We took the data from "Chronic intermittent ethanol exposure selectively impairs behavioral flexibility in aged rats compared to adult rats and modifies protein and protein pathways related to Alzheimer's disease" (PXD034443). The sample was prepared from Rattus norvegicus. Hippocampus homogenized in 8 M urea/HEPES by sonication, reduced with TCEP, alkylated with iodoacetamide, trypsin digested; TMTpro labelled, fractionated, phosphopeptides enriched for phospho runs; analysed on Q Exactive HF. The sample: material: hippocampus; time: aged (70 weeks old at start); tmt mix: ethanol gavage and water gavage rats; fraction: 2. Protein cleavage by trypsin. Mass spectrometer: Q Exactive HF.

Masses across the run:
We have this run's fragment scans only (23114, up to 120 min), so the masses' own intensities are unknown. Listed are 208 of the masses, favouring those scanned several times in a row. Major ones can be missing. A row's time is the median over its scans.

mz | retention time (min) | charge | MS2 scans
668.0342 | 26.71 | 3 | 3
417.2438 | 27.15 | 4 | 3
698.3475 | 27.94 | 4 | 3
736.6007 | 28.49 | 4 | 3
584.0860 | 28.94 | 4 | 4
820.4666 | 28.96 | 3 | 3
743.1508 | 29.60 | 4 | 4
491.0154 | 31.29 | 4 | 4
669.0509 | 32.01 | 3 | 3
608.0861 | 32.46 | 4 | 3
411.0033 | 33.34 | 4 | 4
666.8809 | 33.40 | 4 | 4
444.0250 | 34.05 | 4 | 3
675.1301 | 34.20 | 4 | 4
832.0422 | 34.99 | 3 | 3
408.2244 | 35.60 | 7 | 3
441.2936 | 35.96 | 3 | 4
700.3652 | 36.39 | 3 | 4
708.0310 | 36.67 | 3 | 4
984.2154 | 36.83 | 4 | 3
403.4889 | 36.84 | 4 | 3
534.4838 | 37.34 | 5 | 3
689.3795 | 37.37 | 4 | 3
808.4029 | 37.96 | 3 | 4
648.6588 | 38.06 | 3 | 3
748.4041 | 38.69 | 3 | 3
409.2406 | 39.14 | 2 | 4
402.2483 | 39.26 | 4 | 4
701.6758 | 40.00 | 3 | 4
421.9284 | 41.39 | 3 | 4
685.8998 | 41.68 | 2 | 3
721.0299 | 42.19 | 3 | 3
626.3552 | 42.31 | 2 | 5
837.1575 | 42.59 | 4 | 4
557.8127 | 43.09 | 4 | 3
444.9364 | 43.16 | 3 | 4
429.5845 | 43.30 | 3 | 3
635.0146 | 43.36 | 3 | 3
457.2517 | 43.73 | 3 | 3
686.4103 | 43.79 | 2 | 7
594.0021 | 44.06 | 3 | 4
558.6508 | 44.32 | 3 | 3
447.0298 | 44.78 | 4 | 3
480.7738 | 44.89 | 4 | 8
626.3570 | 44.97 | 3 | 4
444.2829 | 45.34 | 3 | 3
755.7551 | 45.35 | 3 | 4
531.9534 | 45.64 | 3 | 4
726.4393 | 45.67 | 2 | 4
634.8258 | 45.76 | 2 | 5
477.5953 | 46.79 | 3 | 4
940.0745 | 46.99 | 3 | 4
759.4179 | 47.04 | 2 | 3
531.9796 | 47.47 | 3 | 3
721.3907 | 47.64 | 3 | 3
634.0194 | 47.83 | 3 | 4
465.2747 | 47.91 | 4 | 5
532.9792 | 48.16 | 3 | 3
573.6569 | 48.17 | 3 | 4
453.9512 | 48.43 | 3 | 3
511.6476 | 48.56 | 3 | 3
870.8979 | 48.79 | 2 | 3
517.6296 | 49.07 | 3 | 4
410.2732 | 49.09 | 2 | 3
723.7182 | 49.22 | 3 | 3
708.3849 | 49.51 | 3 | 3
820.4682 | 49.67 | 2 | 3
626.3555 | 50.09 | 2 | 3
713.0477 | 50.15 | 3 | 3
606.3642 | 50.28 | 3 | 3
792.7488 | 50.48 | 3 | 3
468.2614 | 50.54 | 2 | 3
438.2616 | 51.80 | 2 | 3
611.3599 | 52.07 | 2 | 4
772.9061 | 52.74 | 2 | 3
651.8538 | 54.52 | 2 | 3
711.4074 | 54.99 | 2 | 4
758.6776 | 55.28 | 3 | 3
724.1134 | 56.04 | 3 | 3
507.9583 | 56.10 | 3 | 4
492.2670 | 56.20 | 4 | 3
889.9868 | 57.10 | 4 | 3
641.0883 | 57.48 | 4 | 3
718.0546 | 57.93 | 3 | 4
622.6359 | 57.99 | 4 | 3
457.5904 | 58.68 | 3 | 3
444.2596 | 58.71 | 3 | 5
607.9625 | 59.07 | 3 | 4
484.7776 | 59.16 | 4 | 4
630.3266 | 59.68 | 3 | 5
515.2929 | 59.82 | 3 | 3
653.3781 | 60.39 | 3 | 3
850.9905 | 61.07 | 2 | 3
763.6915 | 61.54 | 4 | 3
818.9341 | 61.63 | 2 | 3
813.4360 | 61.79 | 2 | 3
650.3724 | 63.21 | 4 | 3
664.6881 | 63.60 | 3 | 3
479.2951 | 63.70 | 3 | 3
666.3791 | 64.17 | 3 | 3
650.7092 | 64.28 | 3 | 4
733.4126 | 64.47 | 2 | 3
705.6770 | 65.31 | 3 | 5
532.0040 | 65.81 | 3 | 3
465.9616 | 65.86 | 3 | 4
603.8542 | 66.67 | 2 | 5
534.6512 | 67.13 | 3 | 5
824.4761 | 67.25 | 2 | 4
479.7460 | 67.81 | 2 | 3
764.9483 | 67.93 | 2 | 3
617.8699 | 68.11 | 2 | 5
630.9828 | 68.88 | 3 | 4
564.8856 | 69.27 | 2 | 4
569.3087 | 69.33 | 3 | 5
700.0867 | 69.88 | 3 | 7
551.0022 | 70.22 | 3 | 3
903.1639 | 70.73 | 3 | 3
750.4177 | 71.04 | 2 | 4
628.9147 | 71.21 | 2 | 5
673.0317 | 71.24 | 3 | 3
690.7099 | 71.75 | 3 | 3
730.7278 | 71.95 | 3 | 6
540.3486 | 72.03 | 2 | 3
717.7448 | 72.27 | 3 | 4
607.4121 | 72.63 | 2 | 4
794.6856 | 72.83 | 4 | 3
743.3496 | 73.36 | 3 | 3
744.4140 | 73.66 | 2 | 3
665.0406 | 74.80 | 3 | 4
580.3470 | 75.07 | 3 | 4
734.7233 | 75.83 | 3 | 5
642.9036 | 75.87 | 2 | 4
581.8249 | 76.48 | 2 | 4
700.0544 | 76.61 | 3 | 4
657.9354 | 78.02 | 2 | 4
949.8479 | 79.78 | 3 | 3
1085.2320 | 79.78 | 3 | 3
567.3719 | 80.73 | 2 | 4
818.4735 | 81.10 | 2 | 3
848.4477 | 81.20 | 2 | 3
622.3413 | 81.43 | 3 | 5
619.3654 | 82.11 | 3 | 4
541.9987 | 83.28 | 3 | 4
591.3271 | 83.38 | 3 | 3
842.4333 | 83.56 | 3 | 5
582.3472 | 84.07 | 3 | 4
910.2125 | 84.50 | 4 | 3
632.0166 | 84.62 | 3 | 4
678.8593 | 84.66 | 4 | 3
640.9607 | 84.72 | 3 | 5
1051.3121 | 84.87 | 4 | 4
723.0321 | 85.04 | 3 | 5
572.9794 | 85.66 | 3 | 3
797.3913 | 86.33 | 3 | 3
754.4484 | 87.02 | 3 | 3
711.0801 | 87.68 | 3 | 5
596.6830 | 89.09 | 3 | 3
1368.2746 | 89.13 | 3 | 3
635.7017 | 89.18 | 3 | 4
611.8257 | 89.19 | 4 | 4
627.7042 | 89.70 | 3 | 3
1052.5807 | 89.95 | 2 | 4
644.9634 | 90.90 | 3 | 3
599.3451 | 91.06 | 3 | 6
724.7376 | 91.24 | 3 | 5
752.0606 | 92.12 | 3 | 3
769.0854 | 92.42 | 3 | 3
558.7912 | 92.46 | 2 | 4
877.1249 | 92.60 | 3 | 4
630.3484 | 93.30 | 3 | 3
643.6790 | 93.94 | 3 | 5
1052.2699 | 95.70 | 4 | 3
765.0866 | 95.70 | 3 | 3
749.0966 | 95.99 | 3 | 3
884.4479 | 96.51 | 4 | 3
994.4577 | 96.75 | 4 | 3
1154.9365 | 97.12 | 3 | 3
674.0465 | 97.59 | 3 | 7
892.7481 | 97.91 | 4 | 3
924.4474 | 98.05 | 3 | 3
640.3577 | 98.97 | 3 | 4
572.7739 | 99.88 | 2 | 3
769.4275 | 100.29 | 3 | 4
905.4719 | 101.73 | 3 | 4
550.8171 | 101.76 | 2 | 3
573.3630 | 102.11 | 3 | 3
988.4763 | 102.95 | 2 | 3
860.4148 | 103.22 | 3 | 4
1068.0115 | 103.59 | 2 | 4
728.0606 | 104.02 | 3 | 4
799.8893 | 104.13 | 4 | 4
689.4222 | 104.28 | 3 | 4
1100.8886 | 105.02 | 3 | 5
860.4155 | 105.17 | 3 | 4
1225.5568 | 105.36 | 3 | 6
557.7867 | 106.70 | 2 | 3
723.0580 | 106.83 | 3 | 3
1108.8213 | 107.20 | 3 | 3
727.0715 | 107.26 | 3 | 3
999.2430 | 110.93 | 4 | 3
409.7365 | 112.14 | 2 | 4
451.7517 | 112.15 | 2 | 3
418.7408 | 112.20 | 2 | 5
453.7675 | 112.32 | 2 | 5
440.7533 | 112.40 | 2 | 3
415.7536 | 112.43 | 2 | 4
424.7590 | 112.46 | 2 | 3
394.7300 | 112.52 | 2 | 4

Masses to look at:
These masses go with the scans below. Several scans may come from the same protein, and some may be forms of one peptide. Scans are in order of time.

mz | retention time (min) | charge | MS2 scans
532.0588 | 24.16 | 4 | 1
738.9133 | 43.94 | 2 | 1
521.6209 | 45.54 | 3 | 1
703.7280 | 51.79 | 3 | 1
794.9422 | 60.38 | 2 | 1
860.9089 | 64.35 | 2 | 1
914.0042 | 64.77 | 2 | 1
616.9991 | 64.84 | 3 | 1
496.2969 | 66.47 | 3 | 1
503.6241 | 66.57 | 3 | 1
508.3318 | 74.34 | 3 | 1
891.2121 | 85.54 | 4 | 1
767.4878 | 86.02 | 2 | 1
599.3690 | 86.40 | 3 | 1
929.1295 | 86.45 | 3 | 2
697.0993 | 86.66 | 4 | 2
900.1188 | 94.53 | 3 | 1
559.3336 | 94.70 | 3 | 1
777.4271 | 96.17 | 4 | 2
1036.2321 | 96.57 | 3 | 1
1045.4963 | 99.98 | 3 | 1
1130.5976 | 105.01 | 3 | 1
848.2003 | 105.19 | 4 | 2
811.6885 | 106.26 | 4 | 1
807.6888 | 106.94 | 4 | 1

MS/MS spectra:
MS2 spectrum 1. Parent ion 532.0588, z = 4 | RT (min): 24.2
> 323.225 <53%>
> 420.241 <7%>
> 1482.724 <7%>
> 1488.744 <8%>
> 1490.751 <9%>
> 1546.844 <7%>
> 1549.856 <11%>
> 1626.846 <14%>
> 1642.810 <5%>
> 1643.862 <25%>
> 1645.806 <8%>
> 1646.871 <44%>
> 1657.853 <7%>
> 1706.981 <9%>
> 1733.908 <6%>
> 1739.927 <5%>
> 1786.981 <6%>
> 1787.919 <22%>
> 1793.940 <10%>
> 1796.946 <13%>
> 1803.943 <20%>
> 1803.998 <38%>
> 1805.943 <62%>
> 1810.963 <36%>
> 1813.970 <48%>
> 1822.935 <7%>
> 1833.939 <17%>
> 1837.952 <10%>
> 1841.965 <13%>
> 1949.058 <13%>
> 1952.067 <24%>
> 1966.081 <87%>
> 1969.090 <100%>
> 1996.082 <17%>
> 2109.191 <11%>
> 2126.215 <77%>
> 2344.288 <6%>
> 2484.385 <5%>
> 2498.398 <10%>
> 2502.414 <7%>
Best match: not identified

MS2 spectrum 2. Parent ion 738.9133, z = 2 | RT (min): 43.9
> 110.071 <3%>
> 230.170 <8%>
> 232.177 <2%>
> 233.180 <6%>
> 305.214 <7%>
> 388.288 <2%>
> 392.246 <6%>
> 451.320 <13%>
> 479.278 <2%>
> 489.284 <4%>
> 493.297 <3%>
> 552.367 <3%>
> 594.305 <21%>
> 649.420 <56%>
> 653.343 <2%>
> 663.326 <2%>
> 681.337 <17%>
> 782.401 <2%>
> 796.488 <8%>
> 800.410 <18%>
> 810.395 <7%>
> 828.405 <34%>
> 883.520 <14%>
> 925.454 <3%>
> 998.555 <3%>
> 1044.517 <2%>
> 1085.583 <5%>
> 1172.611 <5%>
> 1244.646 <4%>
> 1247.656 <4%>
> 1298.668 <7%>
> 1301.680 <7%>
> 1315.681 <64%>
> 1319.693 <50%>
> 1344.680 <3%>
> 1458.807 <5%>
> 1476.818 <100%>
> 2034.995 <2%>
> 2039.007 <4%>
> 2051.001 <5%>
Best match: [TMTpro]-SSDSFPTK[TMTpro]
Chance of being right: 0.99
Source protein: RAB11-binding protein RELCH (Relch, A0A8I5ZRA1)
Fragment annotation:
* 1476.818 = precursor
* 649.420 = y3
* 828.405 = b5
* 594.305 = b3
* 800.410 = a5
* 681.337 = b4
* 883.520 = y5
* 451.320 = y1
* 796.488 = y4
* 810.395 = b5-18
* 305.214 = tag ion
* 392.246 = b1
* 1085.583 = y7
* 925.454 = b6
* 552.367 = y2
* 998.555 = y6
* 479.278 = b2
* 663.326 = b4-18
* 653.343 = a4

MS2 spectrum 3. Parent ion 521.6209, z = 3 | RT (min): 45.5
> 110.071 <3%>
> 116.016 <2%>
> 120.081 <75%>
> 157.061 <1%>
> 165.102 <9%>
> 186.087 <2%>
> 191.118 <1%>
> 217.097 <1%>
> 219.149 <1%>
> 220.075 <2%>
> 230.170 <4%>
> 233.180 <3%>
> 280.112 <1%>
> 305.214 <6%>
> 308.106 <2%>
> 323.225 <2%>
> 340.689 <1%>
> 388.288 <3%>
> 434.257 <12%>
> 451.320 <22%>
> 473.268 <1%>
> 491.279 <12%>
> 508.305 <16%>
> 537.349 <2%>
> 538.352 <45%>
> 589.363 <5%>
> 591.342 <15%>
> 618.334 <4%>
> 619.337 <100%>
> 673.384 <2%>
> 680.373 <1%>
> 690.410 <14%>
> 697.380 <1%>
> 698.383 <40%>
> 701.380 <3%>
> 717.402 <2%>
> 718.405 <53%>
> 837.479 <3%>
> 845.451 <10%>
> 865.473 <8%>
Best match: [TMTpro]-EGQVFC[Carbamidomethyl]SK[TMTpro]
Chance of being right: 0.99
Source protein: Serine/threonine-protein kinase DCLK2 (Dclk2, Q5MPA9)
Fragment annotation:
* 619.337 = b3
* 120.081 = imm F
* 718.405 = b4
* 538.352 = y2
* 698.383 = y3
* 451.320 = y1
* 591.342 = a3
* 690.410 = a4
* 434.257 = b1
* 491.279 = b2
* 845.451 = y4
* 865.473 = b5
* 305.214 = tag ion
* 837.479 = a5
* 701.380 = b4-17
* 308.106 = FC[Carbamidomethyl] internal
* 186.087 = GQ internal
* 473.268 = b2-18
* 280.112 = FC[Carbamidomethyl]-28 internal
* 340.689 = y3-18^2
* 680.373 = y3-18

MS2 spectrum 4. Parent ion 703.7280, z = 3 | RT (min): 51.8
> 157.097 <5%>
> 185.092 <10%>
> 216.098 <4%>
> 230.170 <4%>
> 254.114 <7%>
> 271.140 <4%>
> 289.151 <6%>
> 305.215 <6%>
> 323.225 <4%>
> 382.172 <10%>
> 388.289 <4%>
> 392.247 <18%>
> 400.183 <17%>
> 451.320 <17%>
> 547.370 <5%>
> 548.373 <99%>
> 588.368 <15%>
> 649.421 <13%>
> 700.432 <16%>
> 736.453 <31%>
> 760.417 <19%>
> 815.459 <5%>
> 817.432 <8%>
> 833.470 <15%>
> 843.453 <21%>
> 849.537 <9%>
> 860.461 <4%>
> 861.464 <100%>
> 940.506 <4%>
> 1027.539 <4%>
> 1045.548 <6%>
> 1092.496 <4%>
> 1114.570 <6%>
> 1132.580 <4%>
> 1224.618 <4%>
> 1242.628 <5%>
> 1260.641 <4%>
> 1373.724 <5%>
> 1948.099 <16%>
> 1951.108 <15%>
Best match: [TMTpro]-SPVN[Deamidated]GTPSSQLSTPK[TMTpro]
Chance of being right: 0.95
Source protein: Serine/threonine-protein kinase DCLK2 (Dclk2, Q5MPA9)
Fragment annotation:
* 861.464 = b6
* 548.373 = y2
* 736.453 = y4
* 843.453 = b6-18
* 760.417 = b5
* 392.247 = b1
* 451.320 = y1
* 400.183 = PSSQ internal
* 833.470 = a6
* 588.368 = b3
* 649.421 = y3
* 185.092 = PS internal
* 849.537 = y5
* 1045.548 = b8
* 1114.570 = b9-18
* 305.215 = tag ion
* 1242.628 = b10-18
* 1373.724 = b11
* 157.097 = PS-28 internal
* 216.098 = SQ internal
* 1260.641 = b10
* 1132.580 = b9
* 1027.539 = b8-18
* 940.506 = b7-18

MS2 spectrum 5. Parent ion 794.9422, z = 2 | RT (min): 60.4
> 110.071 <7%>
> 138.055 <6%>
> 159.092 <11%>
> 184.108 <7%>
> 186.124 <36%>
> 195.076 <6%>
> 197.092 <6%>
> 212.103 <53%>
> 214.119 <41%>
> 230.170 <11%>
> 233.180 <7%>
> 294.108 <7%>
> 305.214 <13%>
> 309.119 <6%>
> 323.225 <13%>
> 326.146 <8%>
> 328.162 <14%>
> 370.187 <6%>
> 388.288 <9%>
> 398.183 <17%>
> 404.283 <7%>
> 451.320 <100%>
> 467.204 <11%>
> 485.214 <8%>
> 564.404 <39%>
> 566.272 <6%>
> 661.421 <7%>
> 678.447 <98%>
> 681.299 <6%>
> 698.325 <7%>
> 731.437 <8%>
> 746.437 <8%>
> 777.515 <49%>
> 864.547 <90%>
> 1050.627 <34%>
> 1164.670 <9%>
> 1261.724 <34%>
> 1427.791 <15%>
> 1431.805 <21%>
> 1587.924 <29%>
Best match: NVNPNWSVNIK[TMTpro]
Chance of being right: 0.99
Source protein: Serine/threonine-protein kinase DCLK2 (Dclk2, Q5MPA9)
Fragment annotation:
* 451.320 = y1
* 678.447 = y3
* 864.547 = y5
* 212.103 = NP internal
* 777.515 = y4
* 214.119 = b2
* 564.404 = y2
* 186.124 = a2
* 1050.627 = y6
* 1261.724 = y8
* 398.183 = PNW internal
* 328.162 = b3
* 305.214 = tag ion
* 159.092 = imm W
* 1164.670 = y7
* 485.214 = PNWS internal
* 326.146 = NPN internal
* 184.108 = NP-28 internal
* 661.421 = y3-17
* 698.325 = PNWSVN internal
* 197.092 = b2-17

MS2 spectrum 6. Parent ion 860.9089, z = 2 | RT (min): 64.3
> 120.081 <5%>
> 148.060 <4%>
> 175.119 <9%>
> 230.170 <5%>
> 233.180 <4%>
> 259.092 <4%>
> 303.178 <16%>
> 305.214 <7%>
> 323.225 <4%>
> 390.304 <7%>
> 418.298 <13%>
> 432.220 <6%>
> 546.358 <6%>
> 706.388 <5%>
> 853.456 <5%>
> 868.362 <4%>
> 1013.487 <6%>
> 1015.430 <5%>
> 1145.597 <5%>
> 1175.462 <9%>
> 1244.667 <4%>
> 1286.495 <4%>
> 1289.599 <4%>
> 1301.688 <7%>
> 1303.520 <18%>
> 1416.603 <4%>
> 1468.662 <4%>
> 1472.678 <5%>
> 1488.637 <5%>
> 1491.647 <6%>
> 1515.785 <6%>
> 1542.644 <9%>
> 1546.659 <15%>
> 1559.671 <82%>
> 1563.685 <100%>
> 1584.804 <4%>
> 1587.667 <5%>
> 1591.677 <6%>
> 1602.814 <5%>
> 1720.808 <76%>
Best match: [TMTpro]-IQC[Carbamidomethyl]FC[Carbamidomethyl]FEEQR
Chance of being right: 0.99
Source protein: Cytochrome c oxidase copper chaperone COX11 (Cox11, D3ZNJ0)
Fragment annotation:
* 1720.808 = precursor
* 1303.520 = y9
* 303.178 = y2
* 418.298 = b1
* 175.119 = y1
* 1175.462 = y8
* 305.214 = tag ion
* 390.304 = a1
* 546.358 = b2
* 432.220 = y3
* 1013.487 = b5
* 853.456 = b4
* 120.081 = imm F
* 706.388 = b3
* 1015.430 = y7
* 1289.599 = b7
* 1286.495 = y9-17
* 868.362 = y6

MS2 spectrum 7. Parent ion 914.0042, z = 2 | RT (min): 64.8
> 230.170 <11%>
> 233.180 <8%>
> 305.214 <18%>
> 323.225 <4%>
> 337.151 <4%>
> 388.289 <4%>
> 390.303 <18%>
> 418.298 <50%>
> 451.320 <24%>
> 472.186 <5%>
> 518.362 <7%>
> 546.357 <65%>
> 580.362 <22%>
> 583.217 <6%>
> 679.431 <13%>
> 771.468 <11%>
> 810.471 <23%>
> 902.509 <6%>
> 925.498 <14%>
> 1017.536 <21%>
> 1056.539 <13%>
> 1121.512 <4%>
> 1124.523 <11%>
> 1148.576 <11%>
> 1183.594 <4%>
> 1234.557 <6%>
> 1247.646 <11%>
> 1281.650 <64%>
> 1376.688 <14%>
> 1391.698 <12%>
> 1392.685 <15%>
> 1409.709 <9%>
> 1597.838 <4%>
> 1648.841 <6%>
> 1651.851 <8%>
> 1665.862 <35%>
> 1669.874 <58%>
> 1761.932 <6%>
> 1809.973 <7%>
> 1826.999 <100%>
Best match: [TMTpro]-IQPQMDMVEK[TMTpro]
Chance of being right: 0.99
Source protein: protein-ribulosamine 3-kinase (Fn3krp, F7F739)
Fragment annotation:
* 1826.999 = precursor
* 546.357 = b2
* 1281.650 = y8
* 418.298 = b1
* 451.320 = y1
* 810.471 = y4
* 580.362 = y2
* 1017.536 = b6
* 390.303 = a1
* 305.214 = tag ion
* 1392.685 = y9-17
* 925.498 = y5
* 1376.688 = b9
* 1056.539 = y6
* 679.431 = y3
* 1391.698 = y9-18
* 771.468 = b4
* 1148.576 = b7
* 1247.646 = b8
* 1409.709 = y9
* 518.362 = a2
* 902.509 = b5
* 472.186 = PQMD internal

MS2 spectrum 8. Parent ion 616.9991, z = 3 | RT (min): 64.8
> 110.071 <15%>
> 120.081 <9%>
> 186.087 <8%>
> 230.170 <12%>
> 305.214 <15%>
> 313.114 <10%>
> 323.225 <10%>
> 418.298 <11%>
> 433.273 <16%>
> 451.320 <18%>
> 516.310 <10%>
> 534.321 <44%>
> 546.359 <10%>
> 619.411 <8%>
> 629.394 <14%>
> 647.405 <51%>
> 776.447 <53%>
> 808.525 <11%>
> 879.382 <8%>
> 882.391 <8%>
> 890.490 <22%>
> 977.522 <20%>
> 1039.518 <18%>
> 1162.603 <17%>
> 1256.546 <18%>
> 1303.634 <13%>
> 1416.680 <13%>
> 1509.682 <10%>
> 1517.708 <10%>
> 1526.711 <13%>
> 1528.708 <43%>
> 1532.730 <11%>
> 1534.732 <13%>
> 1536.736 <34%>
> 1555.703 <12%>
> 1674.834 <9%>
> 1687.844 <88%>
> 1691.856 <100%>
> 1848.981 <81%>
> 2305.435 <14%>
Best match: [TMTpro]-IQPQMDMVEK[TMTpro] with a sodium ion in place of a proton (+21.982 Da) (unlocalised)
Chance of being right: 0.40
Source protein: protein-ribulosamine 3-kinase (Fn3krp, F7F739), if the peptide is right
Fragment annotation:
* 1848.981 = precursor
* 1039.518 = b6
* 451.320 = y1
* 305.214 = tag ion
* 1303.634 = y8
* 418.298 = b1
* 546.359 = b2

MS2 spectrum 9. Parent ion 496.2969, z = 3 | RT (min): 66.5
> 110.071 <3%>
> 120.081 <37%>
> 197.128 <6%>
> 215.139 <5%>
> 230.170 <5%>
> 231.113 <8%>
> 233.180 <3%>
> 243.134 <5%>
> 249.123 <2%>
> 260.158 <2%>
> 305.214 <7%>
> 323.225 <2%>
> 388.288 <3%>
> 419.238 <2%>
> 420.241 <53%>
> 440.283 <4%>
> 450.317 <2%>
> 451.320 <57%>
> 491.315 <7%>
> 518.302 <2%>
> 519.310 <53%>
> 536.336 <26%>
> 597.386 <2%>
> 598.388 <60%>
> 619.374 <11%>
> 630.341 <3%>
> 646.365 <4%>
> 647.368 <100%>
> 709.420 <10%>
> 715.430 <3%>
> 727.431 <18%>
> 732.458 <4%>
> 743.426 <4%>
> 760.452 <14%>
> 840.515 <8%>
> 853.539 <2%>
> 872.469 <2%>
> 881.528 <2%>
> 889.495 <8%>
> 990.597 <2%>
Best match: [TMTpro]-DVQLEFK[TMTpro]
Chance of being right: 0.99
Source protein: Tectonin beta-propeller repeat-containing protein 1 (Tecpr1, Q3ZBA0)
Fragment annotation:
* 647.368 = b3
* 598.388 = y2
* 451.320 = y1
* 519.310 = b2
* 420.241 = b1
* 120.081 = imm F
* 727.431 = y3
* 760.452 = b4
* 619.374 = a3
* 709.420 = y3-18
* 889.495 = b5
* 840.515 = y4
* 305.214 = tag ion
* 491.315 = a2
* 243.134 = LE internal
* 215.139 = LE-28 internal
* 732.458 = a4
* 743.426 = b4-17
* 630.341 = b3-17
* 872.469 = b5-17

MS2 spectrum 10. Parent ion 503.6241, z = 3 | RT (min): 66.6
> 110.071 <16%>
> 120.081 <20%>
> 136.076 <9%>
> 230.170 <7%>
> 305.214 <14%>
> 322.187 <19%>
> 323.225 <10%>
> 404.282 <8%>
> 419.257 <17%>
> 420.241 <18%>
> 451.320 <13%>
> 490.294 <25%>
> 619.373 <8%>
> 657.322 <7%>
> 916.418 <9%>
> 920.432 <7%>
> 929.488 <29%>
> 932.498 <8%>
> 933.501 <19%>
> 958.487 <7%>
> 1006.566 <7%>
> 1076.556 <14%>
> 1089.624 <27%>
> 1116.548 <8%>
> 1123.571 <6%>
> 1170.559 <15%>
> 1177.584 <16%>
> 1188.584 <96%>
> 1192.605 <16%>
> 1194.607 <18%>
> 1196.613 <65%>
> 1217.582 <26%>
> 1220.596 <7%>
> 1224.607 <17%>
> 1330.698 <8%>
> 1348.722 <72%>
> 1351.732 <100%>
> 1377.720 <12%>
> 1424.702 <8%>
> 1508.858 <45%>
Best match: none found

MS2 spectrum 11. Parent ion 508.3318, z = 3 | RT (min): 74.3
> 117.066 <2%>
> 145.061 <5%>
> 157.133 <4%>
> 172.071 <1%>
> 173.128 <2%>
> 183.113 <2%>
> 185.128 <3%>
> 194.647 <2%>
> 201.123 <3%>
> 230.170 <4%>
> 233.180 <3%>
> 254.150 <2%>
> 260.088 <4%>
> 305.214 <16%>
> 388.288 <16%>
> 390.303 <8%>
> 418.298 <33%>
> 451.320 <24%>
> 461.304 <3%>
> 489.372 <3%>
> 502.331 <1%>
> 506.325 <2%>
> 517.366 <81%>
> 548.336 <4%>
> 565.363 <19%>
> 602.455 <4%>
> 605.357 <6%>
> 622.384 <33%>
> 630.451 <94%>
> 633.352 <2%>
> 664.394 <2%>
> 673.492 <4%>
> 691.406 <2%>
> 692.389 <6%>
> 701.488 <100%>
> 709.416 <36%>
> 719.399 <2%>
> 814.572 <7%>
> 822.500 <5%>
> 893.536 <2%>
Best match: [TMTpro]-IVIALSGNK[TMTpro]
Chance of being right: 0.99
Source protein: Ras-related protein Rab-5A (Rab5a, M0RC99)
Fragment annotation:
* 701.488 = b4
* 630.451 = b3
* 517.366 = b2
* 709.416 = y4
* 622.384 = y3
* 418.298 = b1
* 451.320 = y1
* 565.363 = y2
* 305.214 = tag ion
* 390.303 = a1
* 814.572 = b5
* 692.389 = y4-17
* 605.357 = y3-17
* 145.061 = SG internal
* 822.500 = y5
* 602.455 = a3
* 548.336 = y2-17
* 673.492 = a4
* 157.133 = IA-28 internal
* 201.123 = LS internal
* 489.372 = a2
* 185.128 = IA internal
* 117.066 = SG-28 internal
* 691.406 = y4-18
* 173.128 = LS-28 internal
* 893.536 = y6
* 183.113 = LS-18 internal
* 172.071 = GN internal
* 502.331 = precursor-18^3

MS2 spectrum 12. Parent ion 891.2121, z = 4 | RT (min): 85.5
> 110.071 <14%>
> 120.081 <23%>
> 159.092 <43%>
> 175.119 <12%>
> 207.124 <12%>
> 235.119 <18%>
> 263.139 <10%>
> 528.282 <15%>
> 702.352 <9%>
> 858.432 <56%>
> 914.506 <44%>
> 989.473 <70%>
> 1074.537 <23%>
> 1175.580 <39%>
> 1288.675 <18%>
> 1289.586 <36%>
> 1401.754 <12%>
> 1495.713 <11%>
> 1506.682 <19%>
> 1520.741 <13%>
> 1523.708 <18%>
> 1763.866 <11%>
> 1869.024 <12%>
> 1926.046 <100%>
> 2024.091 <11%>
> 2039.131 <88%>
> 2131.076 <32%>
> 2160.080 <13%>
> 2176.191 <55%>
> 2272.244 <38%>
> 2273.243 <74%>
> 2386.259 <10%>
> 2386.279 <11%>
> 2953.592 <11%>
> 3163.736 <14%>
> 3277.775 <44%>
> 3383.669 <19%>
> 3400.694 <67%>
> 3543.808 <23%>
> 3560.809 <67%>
Best match: unidentified

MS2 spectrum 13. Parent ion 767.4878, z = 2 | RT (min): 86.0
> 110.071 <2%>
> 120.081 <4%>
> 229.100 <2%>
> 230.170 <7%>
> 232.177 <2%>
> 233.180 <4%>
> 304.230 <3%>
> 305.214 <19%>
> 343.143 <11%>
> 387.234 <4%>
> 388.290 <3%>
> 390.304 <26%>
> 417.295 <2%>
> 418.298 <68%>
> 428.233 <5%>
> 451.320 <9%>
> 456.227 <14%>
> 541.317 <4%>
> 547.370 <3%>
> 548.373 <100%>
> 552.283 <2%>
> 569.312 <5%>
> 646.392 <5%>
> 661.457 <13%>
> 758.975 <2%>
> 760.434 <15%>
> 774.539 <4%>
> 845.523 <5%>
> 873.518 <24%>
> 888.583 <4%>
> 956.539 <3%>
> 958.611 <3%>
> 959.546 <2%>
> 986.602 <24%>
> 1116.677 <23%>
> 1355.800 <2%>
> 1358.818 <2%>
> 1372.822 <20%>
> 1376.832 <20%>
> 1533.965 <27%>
Best match: [TMTpro]-LPMNLLPK[TMTpro]
Chance of being right: 0.99
Source protein: Deubiquitinating protein VCPIP1 (Vcpip1, Q8CF97)
Fragment annotation:
* 548.373 = y2
* 418.298 = b1
* 1533.965 = precursor
* 390.304 = a1
* 873.518 = b5
* 986.602 = b6
* 1116.677 = y7
* 305.214 = tag ion
* 760.434 = b4
* 456.227 = PMNL internal
* 661.457 = y3
* 343.143 = PMN internal
* 451.320 = y1
* 569.312 = PMNLL internal
* 845.523 = a5
* 646.392 = b3
* 888.583 = y5
* 774.539 = y4
* 958.611 = a6
* 758.975 = precursor-17^2
* 229.100 = PM internal

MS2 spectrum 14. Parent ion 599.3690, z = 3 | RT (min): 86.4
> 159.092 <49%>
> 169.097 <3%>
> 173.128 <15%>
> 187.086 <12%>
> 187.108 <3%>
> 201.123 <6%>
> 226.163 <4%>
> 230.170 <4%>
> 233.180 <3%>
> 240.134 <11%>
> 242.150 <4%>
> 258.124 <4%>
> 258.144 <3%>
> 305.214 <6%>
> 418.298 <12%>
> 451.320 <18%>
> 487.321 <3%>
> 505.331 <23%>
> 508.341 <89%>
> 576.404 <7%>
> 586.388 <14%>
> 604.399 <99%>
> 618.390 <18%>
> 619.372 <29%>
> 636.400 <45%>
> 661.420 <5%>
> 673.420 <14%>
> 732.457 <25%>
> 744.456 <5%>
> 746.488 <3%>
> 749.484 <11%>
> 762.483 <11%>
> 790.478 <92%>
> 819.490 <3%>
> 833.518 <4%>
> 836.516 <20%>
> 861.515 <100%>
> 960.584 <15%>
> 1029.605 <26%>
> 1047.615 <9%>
Best match: [TMTpro]-LSVWAVSLQGK[TMTpro]
Chance of being right: 0.99
Source protein: Tectonin beta-propeller repeat-containing protein 1 (Tecpr1, Q3ZBA0)
Fragment annotation:
* 861.515 = b5
* 604.399 = b3
* 790.478 = b4
* 508.341 = y2
* 159.092 = imm W
* 636.400 = y3
* 619.372 = y3-17
* 1029.605 = b7-18
* 732.457 = y4-17
* 505.331 = b2
* 836.516 = y5
* 451.320 = y1
* 618.390 = y3-18
* 960.584 = b6
* 173.128 = SL-28 internal
* 586.388 = b3-18
* 418.298 = b1
* 749.484 = y4
* 762.483 = a4
* 240.134 = AVS-18 internal
* 1047.615 = b7
* 576.404 = a3
* 305.214 = tag ion
* 201.123 = SL internal
* 226.163 = y1^2
* 833.518 = a5
* 242.150 = LQ internal
* 258.124 = WA internal
* 819.490 = y5-17
* 487.321 = b2-18
* 169.097 = SV-18 internal
* 187.108 = SV internal
* 258.144 = AVS internal

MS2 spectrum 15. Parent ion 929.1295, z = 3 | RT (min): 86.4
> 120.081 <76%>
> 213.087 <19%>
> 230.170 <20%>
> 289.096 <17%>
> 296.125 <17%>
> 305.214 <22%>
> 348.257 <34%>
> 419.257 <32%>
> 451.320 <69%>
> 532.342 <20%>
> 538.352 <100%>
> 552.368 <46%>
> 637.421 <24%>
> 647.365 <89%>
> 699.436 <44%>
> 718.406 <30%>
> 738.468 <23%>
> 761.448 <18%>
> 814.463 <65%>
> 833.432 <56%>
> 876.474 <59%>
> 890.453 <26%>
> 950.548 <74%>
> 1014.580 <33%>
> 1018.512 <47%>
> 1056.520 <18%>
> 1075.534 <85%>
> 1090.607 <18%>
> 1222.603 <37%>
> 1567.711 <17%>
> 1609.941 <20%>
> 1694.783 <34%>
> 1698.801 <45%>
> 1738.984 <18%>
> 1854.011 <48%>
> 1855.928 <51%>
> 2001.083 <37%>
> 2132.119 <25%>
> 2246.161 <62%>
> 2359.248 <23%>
Best match: [TMTpro]-NIDADGQGFC[Carbamidomethyl]QGGFSIDFTK[TMTpro]
Chance of being right: 0.99
Source protein: Integrin subunit alpha V (Itgav, F1LZX9)
Fragment annotation:
* 647.365 = b3
* 1075.534 = b8
* 120.081 = imm F
* 451.320 = y1
* 814.463 = y4
* 833.432 = b5
* 1018.512 = b7
* 552.368 = y2
* 699.436 = y3
* 1222.603 = b9
* 1014.580 = y6
* 419.257 = b1
* 718.406 = b4
* 890.453 = b6
* 305.214 = tag ion
* 532.342 = b2
* 1567.711 = b12
* 289.096 = C[Carbamidomethyl]Q internal

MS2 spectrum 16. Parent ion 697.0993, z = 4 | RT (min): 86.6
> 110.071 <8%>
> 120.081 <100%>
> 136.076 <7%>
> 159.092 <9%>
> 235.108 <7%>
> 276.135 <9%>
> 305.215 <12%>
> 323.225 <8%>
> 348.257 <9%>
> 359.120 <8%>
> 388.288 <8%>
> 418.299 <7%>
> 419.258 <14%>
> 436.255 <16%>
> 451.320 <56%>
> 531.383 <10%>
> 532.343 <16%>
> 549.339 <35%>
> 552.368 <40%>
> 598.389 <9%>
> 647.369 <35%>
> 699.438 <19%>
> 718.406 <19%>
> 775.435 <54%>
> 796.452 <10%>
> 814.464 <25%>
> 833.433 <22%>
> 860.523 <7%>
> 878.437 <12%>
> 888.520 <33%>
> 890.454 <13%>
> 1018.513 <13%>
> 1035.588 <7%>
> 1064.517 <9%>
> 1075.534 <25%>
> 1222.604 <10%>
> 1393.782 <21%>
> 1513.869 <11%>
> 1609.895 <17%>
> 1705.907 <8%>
Same neutral mass as scan 15, in a different charge state and at about the same time. The peaks in common include that scan's b6, b7, b8, b9, y1, y2, y3 and y4.
Best match: [TMTpro]-NIDADGQGFC[Carbamidomethyl]QGGFSIDFTK[TMTpro]
Chance of being right: 0.99
Source protein: Integrin subunit alpha V (Itgav, F1LZX9)
Fragment annotation:
* 120.081 = imm F
* 451.320 = y1
* 552.368 = y2
* 647.369 = b3
* 1075.534 = b8
* 814.464 = y4
* 833.433 = b5
* 699.438 = y3
* 718.406 = b4
* 532.343 = b2
* 419.258 = b1
* 1018.513 = b7
* 890.454 = b6
* 305.215 = tag ion
* 1222.604 = b9
* 796.452 = y4-18
* 359.120 = DADG internal
* 235.108 = FS internal

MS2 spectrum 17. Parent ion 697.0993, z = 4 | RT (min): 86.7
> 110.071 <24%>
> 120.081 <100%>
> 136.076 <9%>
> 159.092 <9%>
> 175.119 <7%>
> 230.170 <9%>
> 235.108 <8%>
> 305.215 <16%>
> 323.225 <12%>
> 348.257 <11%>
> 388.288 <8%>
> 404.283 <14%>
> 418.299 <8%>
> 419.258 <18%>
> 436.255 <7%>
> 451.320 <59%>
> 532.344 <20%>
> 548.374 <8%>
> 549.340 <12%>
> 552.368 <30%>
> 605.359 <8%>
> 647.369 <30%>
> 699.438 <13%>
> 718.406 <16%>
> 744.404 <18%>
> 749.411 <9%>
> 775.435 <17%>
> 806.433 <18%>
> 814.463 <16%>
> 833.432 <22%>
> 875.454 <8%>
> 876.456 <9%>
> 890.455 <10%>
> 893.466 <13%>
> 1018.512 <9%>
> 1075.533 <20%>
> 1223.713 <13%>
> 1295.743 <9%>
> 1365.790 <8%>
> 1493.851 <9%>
Same precursor as scan 16 and at about the same time. Shared peaks include that scan's b5, b6, b7, b8, y1, y2, y3 and y4.
Best match: [TMTpro]-NIDADGQGFC[Carbamidomethyl]QGGFSIDFTK[TMTpro]
Chance of being right: 0.99
Source protein: Integrin subunit alpha V (Itgav, F1LZX9)
Fragment annotation:
* 120.081 = imm F
* 451.320 = y1
* 647.369 = b3
* 552.368 = y2
* 833.432 = b5
* 1075.533 = b8
* 532.344 = b2
* 419.258 = b1
* 718.406 = b4
* 305.215 = tag ion
* 814.463 = y4
* 699.438 = y3
* 890.455 = b6
* 1018.512 = b7
* 235.108 = FS internal

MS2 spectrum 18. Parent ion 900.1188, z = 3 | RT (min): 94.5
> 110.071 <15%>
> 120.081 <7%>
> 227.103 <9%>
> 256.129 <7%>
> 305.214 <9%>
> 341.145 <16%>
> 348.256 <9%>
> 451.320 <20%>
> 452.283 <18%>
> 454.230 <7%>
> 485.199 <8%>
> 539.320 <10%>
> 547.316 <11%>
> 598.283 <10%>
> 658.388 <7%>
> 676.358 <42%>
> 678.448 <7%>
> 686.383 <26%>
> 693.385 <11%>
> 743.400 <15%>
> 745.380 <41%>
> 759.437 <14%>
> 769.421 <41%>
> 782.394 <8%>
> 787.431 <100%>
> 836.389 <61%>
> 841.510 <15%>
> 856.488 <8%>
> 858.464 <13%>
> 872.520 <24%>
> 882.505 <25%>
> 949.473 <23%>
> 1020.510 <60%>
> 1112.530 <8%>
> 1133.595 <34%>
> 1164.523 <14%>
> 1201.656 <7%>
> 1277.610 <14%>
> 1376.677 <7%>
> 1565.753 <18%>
Best match: [TMTpro]-NQEC[Carbamidomethyl]IALPENIC[Carbamidomethyl]GIGWHLVGN
Chance of being right: 0.90
Source protein: Attractin (Atrn, Q99J86)
Fragment annotation:
* 836.389 = b4
* 1020.510 = b6
* 676.358 = b3
* 1133.595 = b7
* 949.473 = b5
* 1565.753 = y14
* 341.145 = PEN internal
* 110.071 = imm H
* 547.316 = b2
* 305.214 = tag ion
* 1112.530 = y10
* 782.394 = y7
* 454.230 = LPEN internal

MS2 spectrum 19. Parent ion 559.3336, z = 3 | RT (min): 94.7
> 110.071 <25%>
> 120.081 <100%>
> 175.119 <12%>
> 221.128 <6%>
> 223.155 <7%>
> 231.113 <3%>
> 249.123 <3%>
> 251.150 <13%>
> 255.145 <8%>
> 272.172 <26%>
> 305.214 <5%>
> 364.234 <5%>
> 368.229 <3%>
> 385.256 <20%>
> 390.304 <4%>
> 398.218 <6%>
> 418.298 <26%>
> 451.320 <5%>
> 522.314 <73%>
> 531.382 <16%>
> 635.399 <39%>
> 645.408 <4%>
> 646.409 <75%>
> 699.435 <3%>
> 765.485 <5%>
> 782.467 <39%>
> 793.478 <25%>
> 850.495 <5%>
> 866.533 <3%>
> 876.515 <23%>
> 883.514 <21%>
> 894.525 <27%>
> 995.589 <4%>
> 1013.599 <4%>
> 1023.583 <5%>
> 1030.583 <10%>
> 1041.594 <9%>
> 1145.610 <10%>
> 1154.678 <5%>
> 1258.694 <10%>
Best match: [TMTpro]-LLDFTFLHLPR
Chance of being right: 0.99
Source protein: Leucine-rich repeat-containing protein 24 (Lrrc24, A0JPN8)
Fragment annotation:
* 120.081 = imm F
* 646.409 = b3
* 522.314 = y4
* 635.399 = y5
* 782.467 = y6
* 894.525 = b5
* 418.298 = b1
* 272.172 = y2
* 793.478 = b4
* 110.071 = imm H
* 876.515 = b5-18
* 883.514 = y7
* 385.256 = y3
* 531.382 = b2
* 251.150 = LH internal
* 175.119 = y1
* 1030.583 = y8
* 1258.694 = y10
* 1145.610 = y9
* 1041.594 = b6
* 255.145 = y2-17
* 223.155 = LH-28 internal
* 221.128 = FT-28 internal
* 398.218 = FLH internal
* 765.485 = a4
* 305.214 = tag ion
* 1023.583 = b6-18
* 1154.678 = b7
* 364.234 = LHL internal
* 390.304 = a1
* 1013.599 = a6
* 231.113 = FT-18 internal
* 866.533 = a5
* 368.229 = y3-17
* 249.123 = FT internal

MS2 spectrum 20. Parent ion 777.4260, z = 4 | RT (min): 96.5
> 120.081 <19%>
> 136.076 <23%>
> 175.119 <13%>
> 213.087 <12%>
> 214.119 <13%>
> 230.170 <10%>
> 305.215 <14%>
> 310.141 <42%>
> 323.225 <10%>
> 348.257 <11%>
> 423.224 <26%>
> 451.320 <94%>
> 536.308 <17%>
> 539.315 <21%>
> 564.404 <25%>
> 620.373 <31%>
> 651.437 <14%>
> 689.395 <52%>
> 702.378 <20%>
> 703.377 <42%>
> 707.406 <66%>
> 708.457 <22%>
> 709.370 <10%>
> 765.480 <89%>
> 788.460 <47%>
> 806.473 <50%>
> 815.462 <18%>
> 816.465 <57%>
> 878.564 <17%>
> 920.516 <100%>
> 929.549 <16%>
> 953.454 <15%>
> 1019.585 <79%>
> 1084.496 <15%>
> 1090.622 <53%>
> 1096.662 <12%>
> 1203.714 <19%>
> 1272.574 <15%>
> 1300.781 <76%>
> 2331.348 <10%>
Best match: [TMTpro]-PFASVNVALETDEEPPDLIGGSIK[TMTpro]
Chance of being right: 0.98
Source protein: Attractin (Atrn, Q99J86)
Fragment annotation:
* 920.516 = b6
* 451.320 = y1
* 765.480 = y5
* 1019.585 = b7
* 1300.781 = y10
* 707.406 = b4
* 1090.622 = b8
* 689.395 = b4-18
* 806.473 = b5
* 788.460 = b5-18
* 310.141 = PPD internal
* 620.373 = b3
* 423.224 = PPDL internal
* 564.404 = y2
* 708.457 = y4
* 120.081 = imm F
* 1203.714 = b9
* 878.564 = y6
* 536.308 = PPDLI internal
* 305.215 = tag ion
* 651.437 = y3
* 214.119 = VN internal
* 213.087 = PD internal

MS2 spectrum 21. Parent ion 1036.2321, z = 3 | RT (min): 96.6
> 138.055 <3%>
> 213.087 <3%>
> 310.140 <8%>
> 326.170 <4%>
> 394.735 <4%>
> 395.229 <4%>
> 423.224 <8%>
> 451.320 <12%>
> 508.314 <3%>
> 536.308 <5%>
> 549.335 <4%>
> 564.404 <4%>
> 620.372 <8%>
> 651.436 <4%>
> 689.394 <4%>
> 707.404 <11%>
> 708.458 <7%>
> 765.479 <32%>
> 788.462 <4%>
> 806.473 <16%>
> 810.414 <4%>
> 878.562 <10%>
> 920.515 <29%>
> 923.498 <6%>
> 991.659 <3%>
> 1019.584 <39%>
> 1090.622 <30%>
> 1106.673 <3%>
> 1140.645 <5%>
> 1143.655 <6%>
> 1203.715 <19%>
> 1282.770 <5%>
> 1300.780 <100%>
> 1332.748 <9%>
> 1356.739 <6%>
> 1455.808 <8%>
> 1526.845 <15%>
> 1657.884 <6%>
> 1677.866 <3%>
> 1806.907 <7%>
Same neutral mass as scan 20, at another charge and at about the same time. Shared peaks include scan 20's b9, y1, y2, y3, y4, y5, y6 and y10.
Best match: [TMTpro]-PFASVNVALETDEEPPDLIGGSIK[TMTpro]
Chance of being right: 0.99
Source protein: Attractin (Atrn, Q99J86)
Fragment annotation:
* 1300.780 = y10
* 1019.584 = b7
* 765.479 = y5
* 1090.622 = b8
* 920.515 = b6
* 1203.715 = b9
* 806.473 = b5
* 451.320 = y1
* 707.404 = b4
* 878.562 = y6
* 1332.748 = b10
* 310.140 = PPD internal
* 423.224 = PPDL internal
* 620.372 = b3
* 1806.907 = b14
* 708.458 = y4
* 536.308 = PPDLI internal
* 1282.770 = y10-18
* 564.404 = y2
* 788.462 = b5-18
* 689.394 = b4-18
* 549.335 = b2
* 651.436 = y3
* 326.170 = PDL internal
* 213.087 = PD internal
* 1677.866 = b13
* 1106.673 = y8

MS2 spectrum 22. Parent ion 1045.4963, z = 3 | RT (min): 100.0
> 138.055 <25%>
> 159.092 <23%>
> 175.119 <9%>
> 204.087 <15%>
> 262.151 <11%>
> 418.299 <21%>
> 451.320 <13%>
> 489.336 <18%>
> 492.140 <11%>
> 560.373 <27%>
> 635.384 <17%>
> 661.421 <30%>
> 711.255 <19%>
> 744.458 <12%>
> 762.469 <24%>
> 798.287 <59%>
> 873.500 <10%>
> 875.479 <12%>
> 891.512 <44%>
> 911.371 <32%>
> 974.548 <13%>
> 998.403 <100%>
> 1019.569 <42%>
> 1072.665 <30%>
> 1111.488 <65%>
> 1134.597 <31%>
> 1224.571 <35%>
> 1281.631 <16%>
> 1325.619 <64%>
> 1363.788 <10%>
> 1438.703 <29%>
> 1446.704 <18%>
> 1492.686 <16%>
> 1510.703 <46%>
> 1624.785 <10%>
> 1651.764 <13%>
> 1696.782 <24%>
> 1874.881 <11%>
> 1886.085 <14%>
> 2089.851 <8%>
Best match: [TMTpro]-LAATTEQDM[Oxidation]NDWLTLLSLSC[Carbamidomethyl]C[Carbamidomethyl]ESR
Chance of being right: 0.99
Source protein: Tectonin beta-propeller repeat-containing protein 1 (Tecpr1, Q3ZBA0)
Fragment annotation:
* 998.403 = y8
* 1111.488 = y9
* 1325.619 = y11
* 798.287 = y6
* 1510.703 = b11
* 891.512 = b6
* 1019.569 = b7
* 1224.571 = y10
* 911.371 = y7
* 1134.597 = b8
* 661.421 = b4
* 1438.703 = y12
* 560.373 = b3
* 762.469 = b5
* 1696.782 = b12
* 159.092 = imm W
* 418.299 = b1
* 711.255 = y5
* 1446.704 = b11-64
* 489.336 = b2
* 1281.631 = b9
* 1492.686 = b11-18
* 744.458 = b5-18
* 262.151 = y2
* 492.140 = DM[Oxidation]ND internal
* 873.500 = b6-18
* 1624.785 = y13
* 175.119 = y1

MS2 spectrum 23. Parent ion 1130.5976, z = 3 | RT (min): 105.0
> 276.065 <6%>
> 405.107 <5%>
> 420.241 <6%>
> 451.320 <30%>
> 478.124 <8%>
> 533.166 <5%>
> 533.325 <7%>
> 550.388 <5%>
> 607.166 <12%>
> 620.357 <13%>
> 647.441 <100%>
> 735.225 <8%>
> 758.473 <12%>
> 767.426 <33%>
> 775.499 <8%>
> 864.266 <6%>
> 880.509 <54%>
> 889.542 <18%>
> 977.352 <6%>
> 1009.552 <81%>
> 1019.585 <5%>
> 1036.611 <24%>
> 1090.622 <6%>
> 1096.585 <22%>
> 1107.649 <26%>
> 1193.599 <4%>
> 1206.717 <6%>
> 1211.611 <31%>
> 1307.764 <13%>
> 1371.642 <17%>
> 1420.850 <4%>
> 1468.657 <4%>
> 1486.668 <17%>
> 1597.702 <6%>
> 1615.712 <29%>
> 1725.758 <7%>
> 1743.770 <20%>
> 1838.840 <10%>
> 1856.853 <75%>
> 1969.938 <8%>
Best match: [TMTpro]-DLSFLESDC[Carbamidomethyl]DEQLLITVAFNQPVK[TMTpro]
Chance of being right: 0.99
Source protein: Thioredoxin-like protein 1 (Txnl1, Q920J4)
Fragment annotation:
* 647.441 = y3
* 1009.552 = b6
* 1856.853 = b13
* 880.509 = b5
* 767.426 = b4
* 1211.611 = b8
* 451.320 = y1
* 1615.712 = b11
* 1107.649 = y7
* 1036.611 = y6
* 1096.585 = b7
* 1743.770 = b12
* 889.542 = y5
* 1486.668 = b10
* 1371.642 = b9
* 1307.764 = y9
* 620.357 = b3
* 758.473 = y4-17
* 1838.840 = b13-18
* 1969.938 = b14
* 775.499 = y4
* 478.124 = SDC[Carbamidomethyl]D internal
* 533.325 = b2
* 1725.758 = b12-18
* 276.065 = DC[Carbamidomethyl] internal
* 1597.702 = b11-18
* 1206.717 = y8
* 420.241 = b1
* 1090.622 = y7-17
* 533.166 = C[Carbamidomethyl]DEQ internal
* 1019.585 = y6-17
* 405.107 = C[Carbamidomethyl]DE internal
* 550.388 = y2
* 1468.657 = b10-18
* 1420.850 = y10
* 1193.599 = b8-18

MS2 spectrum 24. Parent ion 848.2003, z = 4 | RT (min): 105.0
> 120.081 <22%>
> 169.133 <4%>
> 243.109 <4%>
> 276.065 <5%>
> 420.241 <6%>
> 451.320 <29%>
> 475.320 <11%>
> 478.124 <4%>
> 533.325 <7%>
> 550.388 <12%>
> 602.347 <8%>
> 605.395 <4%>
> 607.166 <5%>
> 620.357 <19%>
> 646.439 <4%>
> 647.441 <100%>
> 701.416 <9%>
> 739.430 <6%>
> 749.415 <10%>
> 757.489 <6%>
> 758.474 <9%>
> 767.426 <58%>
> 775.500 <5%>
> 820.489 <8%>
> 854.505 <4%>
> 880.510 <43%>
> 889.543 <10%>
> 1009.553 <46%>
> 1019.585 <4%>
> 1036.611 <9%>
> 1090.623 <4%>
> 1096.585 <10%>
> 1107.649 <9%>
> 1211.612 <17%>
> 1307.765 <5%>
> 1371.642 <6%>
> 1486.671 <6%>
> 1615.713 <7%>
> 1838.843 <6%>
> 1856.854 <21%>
The same neutral mass as scan 23, at another charge and at about the same time. The peaks in common include scan 23's y1, y2, y3, y4, y5, y6, y7 and y9.
Best match: [TMTpro]-DLSFLESDC[Carbamidomethyl]DEQLLITVAFNQPVK[TMTpro]
Chance of being right: 0.99
Source protein: Thioredoxin-like protein 1 (Txnl1, Q920J4)
Fragment annotation:
* 647.441 = y3
* 767.426 = b4
* 1009.553 = b6
* 880.510 = b5
* 451.320 = y1
* 120.081 = imm F
* 1856.854 = b13
* 620.357 = b3
* 1211.612 = b8
* 550.388 = y2
* 749.415 = b4-18
* 1096.585 = b7
* 889.543 = y5
* 1107.649 = y7
* 758.474 = y4-17
* 1036.611 = y6
* 602.347 = b3-18
* 1615.713 = b11
* 533.325 = b2
* 739.430 = a4
* 1838.843 = b13-18
* 1486.671 = b10
* 420.241 = b1
* 757.489 = y4-18
* 1371.642 = b9
* 775.500 = y4
* 276.065 = DC[Carbamidomethyl] internal
* 1307.765 = y9
* 1019.585 = y6-17
* 478.124 = SDC[Carbamidomethyl]D internal
* 243.109 = NQ internal
* 1090.623 = y7-17

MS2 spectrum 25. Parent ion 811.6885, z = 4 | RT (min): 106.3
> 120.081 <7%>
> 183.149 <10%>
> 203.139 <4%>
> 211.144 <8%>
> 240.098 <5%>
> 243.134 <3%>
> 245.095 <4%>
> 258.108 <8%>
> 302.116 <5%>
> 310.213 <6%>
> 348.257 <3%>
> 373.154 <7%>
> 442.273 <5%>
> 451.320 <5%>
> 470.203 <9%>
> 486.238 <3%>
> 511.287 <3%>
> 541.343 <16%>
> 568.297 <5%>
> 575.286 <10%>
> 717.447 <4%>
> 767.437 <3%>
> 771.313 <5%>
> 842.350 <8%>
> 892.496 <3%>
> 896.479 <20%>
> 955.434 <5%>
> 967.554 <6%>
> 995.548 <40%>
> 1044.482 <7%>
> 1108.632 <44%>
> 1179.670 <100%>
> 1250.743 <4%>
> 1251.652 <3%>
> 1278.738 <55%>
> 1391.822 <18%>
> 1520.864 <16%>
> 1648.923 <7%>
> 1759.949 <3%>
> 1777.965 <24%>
Best match: [TMTpro]-HVPEEVLAVLEQEPIVLPAWDPM[Oxidation]GALA
Chance of being right: 0.99
Source protein: Bleomycin hydrolase (Blmh, P70645)
Fragment annotation:
* 1179.670 = b8
* 1278.738 = b9
* 1108.632 = b7
* 995.548 = b6
* 1777.965 = b13
* 896.479 = b5
* 1391.822 = b10
* 1520.864 = b11
* 541.343 = b2
* 575.286 = y6
* 183.149 = PI-28 internal
* 470.203 = PAWD internal
* 211.144 = PI internal
* 258.108 = EQ internal
* 1648.923 = b12
* 373.154 = AWD internal
* 1044.482 = y10
* 310.213 = PIV internal
* 967.554 = a6
* 302.116 = PM[Oxidation]G internal
* 568.297 = PEEVL internal
* 442.273 = b1
* 240.098 = EQ-18 internal
* 1250.743 = a9
* 245.095 = PM[Oxidation] internal
* 203.139 = y2
* 1759.949 = b13-18
* 486.238 = PM[Oxidation]GAL internal
* 243.134 = LE internal
* 511.287 = y6-64
* 767.437 = b4

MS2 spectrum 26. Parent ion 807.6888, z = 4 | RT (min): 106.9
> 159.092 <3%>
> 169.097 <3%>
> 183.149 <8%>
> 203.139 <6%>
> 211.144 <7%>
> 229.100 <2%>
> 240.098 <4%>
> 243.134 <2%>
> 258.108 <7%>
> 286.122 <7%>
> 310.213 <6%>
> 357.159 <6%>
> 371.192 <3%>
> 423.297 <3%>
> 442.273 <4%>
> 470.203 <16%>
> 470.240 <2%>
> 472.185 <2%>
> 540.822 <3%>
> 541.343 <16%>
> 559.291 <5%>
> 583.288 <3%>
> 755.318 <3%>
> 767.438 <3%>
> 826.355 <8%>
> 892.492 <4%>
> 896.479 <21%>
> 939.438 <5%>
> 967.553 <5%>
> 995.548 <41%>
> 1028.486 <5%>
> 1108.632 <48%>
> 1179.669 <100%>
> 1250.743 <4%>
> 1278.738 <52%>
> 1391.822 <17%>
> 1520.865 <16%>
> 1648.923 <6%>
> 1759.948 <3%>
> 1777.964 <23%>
Relative to scan 25, the neutral mass is about 16.00 Da lighter. Recurring here: scan 25's b7, b8, b9, b10, b11, b12, b13 and y2. Shifted by that mass: scan 25's y6 to 559.291, y10 to 1028.486.
Best match: [TMTpro]-HVPEEVLAVLEQEPIVLPAWDPMGALA
Chance of being right: 0.99
Source protein: Bleomycin hydrolase (Blmh, P70645)
Fragment annotation:
* 1179.669 = b8
* 1278.738 = b9
* 1108.632 = b7
* 995.548 = b6
* 1777.964 = b13
* 896.479 = b5
* 1391.822 = b10
* 1520.865 = b11
* 541.343 = b2
* 470.203 = PAWD internal
* 183.149 = PI-28 internal
* 258.108 = EQ internal
* 286.122 = PMG internal
* 211.144 = PI internal
* 1648.923 = b12
* 203.139 = y2
* 310.213 = PIV internal
* 357.159 = PMGA internal
* 559.291 = y6
* 967.553 = a6
* 1028.486 = y10
* 442.273 = b1
* 240.098 = EQ-18 internal
* 1250.743 = a9
* 1759.948 = b13-18
* 767.438 = b4
* 169.097 = PA internal
* 423.297 = PIVL internal
* 159.092 = imm W
* 371.192 = LEQ internal
* 243.134 = LE internal
* 470.240 = PMGAL internal
* 229.100 = PM internal

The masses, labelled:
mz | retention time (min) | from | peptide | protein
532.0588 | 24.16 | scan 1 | unlabelled | -
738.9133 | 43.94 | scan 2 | [TMTpro]-SSDSFPTK[TMTpro] | Relch
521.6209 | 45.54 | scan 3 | [TMTpro]-EGQVFC[Carbamidomethyl]SK[TMTpro] | Dclk2
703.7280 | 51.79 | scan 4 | [TMTpro]-SPVN[Deamidated]GTPSSQLSTPK[TMTpro] | Dclk2
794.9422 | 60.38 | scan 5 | NVNPNWSVNIK[TMTpro] | Dclk2
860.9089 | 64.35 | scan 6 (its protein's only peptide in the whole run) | [TMTpro]-IQC[Carbamidomethyl]FC[Carbamidomethyl]FEEQR | Cox11 (rests on one peptide)
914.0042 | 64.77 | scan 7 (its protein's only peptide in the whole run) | [TMTpro]-IQPQMDMVEK[TMTpro] | Fn3krp (rests on one peptide)
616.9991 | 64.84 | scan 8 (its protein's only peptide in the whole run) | [TMTpro]-IQPQMDMVEK[TMTpro] plus a sodium ion in place of a proton (+21.982 Da), site not determined (only a guess) | Fn3krp, if the peptide is right (rests on one peptide)
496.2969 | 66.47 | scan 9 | [TMTpro]-DVQLEFK[TMTpro] | Tecpr1
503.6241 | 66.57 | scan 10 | unlabelled | -
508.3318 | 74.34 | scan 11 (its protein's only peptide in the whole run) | [TMTpro]-IVIALSGNK[TMTpro] | Rab5a (rests on one peptide)
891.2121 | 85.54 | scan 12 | unlabelled | -
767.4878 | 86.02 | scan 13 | [TMTpro]-LPMNLLPK[TMTpro] | Vcpip1
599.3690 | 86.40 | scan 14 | [TMTpro]-LSVWAVSLQGK[TMTpro] | Tecpr1
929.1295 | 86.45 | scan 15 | [TMTpro]-NIDADGQGFC[Carbamidomethyl]QGGFSIDFTK[TMTpro] | Itgav
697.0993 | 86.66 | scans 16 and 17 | [TMTpro]-NIDADGQGFC[Carbamidomethyl]QGGFSIDFTK[TMTpro] | Itgav
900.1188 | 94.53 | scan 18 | [TMTpro]-NQEC[Carbamidomethyl]IALPENIC[Carbamidomethyl]GIGWHLVGN | Atrn
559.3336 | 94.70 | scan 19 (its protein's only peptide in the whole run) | [TMTpro]-LLDFTFLHLPR | Lrrc24 (rests on one peptide)
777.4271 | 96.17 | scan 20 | [TMTpro]-PFASVNVALETDEEPPDLIGGSIK[TMTpro] | Atrn
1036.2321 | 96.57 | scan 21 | [TMTpro]-PFASVNVALETDEEPPDLIGGSIK[TMTpro] | Atrn
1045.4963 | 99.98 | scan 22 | [TMTpro]-LAATTEQDM[Oxidation]NDWLTLLSLSC[Carbamidomethyl]C[Carbamidomethyl]ESR | Tecpr1
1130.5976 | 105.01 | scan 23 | [TMTpro]-DLSFLESDC[Carbamidomethyl]DEQLLITVAFNQPVK[TMTpro] | Txnl1
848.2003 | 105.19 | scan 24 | [TMTpro]-DLSFLESDC[Carbamidomethyl]DEQLLITVAFNQPVK[TMTpro] | Txnl1
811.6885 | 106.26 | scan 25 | [TMTpro]-HVPEEVLAVLEQEPIVLPAWDPM[Oxidation]GALA | Blmh
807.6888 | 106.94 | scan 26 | [TMTpro]-HVPEEVLAVLEQEPIVLPAWDPMGALA | Blmh

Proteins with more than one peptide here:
- Scans 3, 4 and 5: 3 peptides of Serine/threonine-protein kinase DCLK2 (Dclk2, Q5MPA9). These scans cover residues 160-170, 334-348 and 713-720 of its 767 residues.
- Scans 9, 14 and 22: 3 peptides of Tectonin beta-propeller repeat-containing protein 1 (Tecpr1, Q3ZBA0). These scans cover residues 30-36, 209-219 and 702-725 of its 1166 residues.
- Scans 18, 20 and 21: 2 peptides of Attractin (Atrn, Q99J86). These scans cover residues 780-800 and 1330-1353 of its 1432 residues.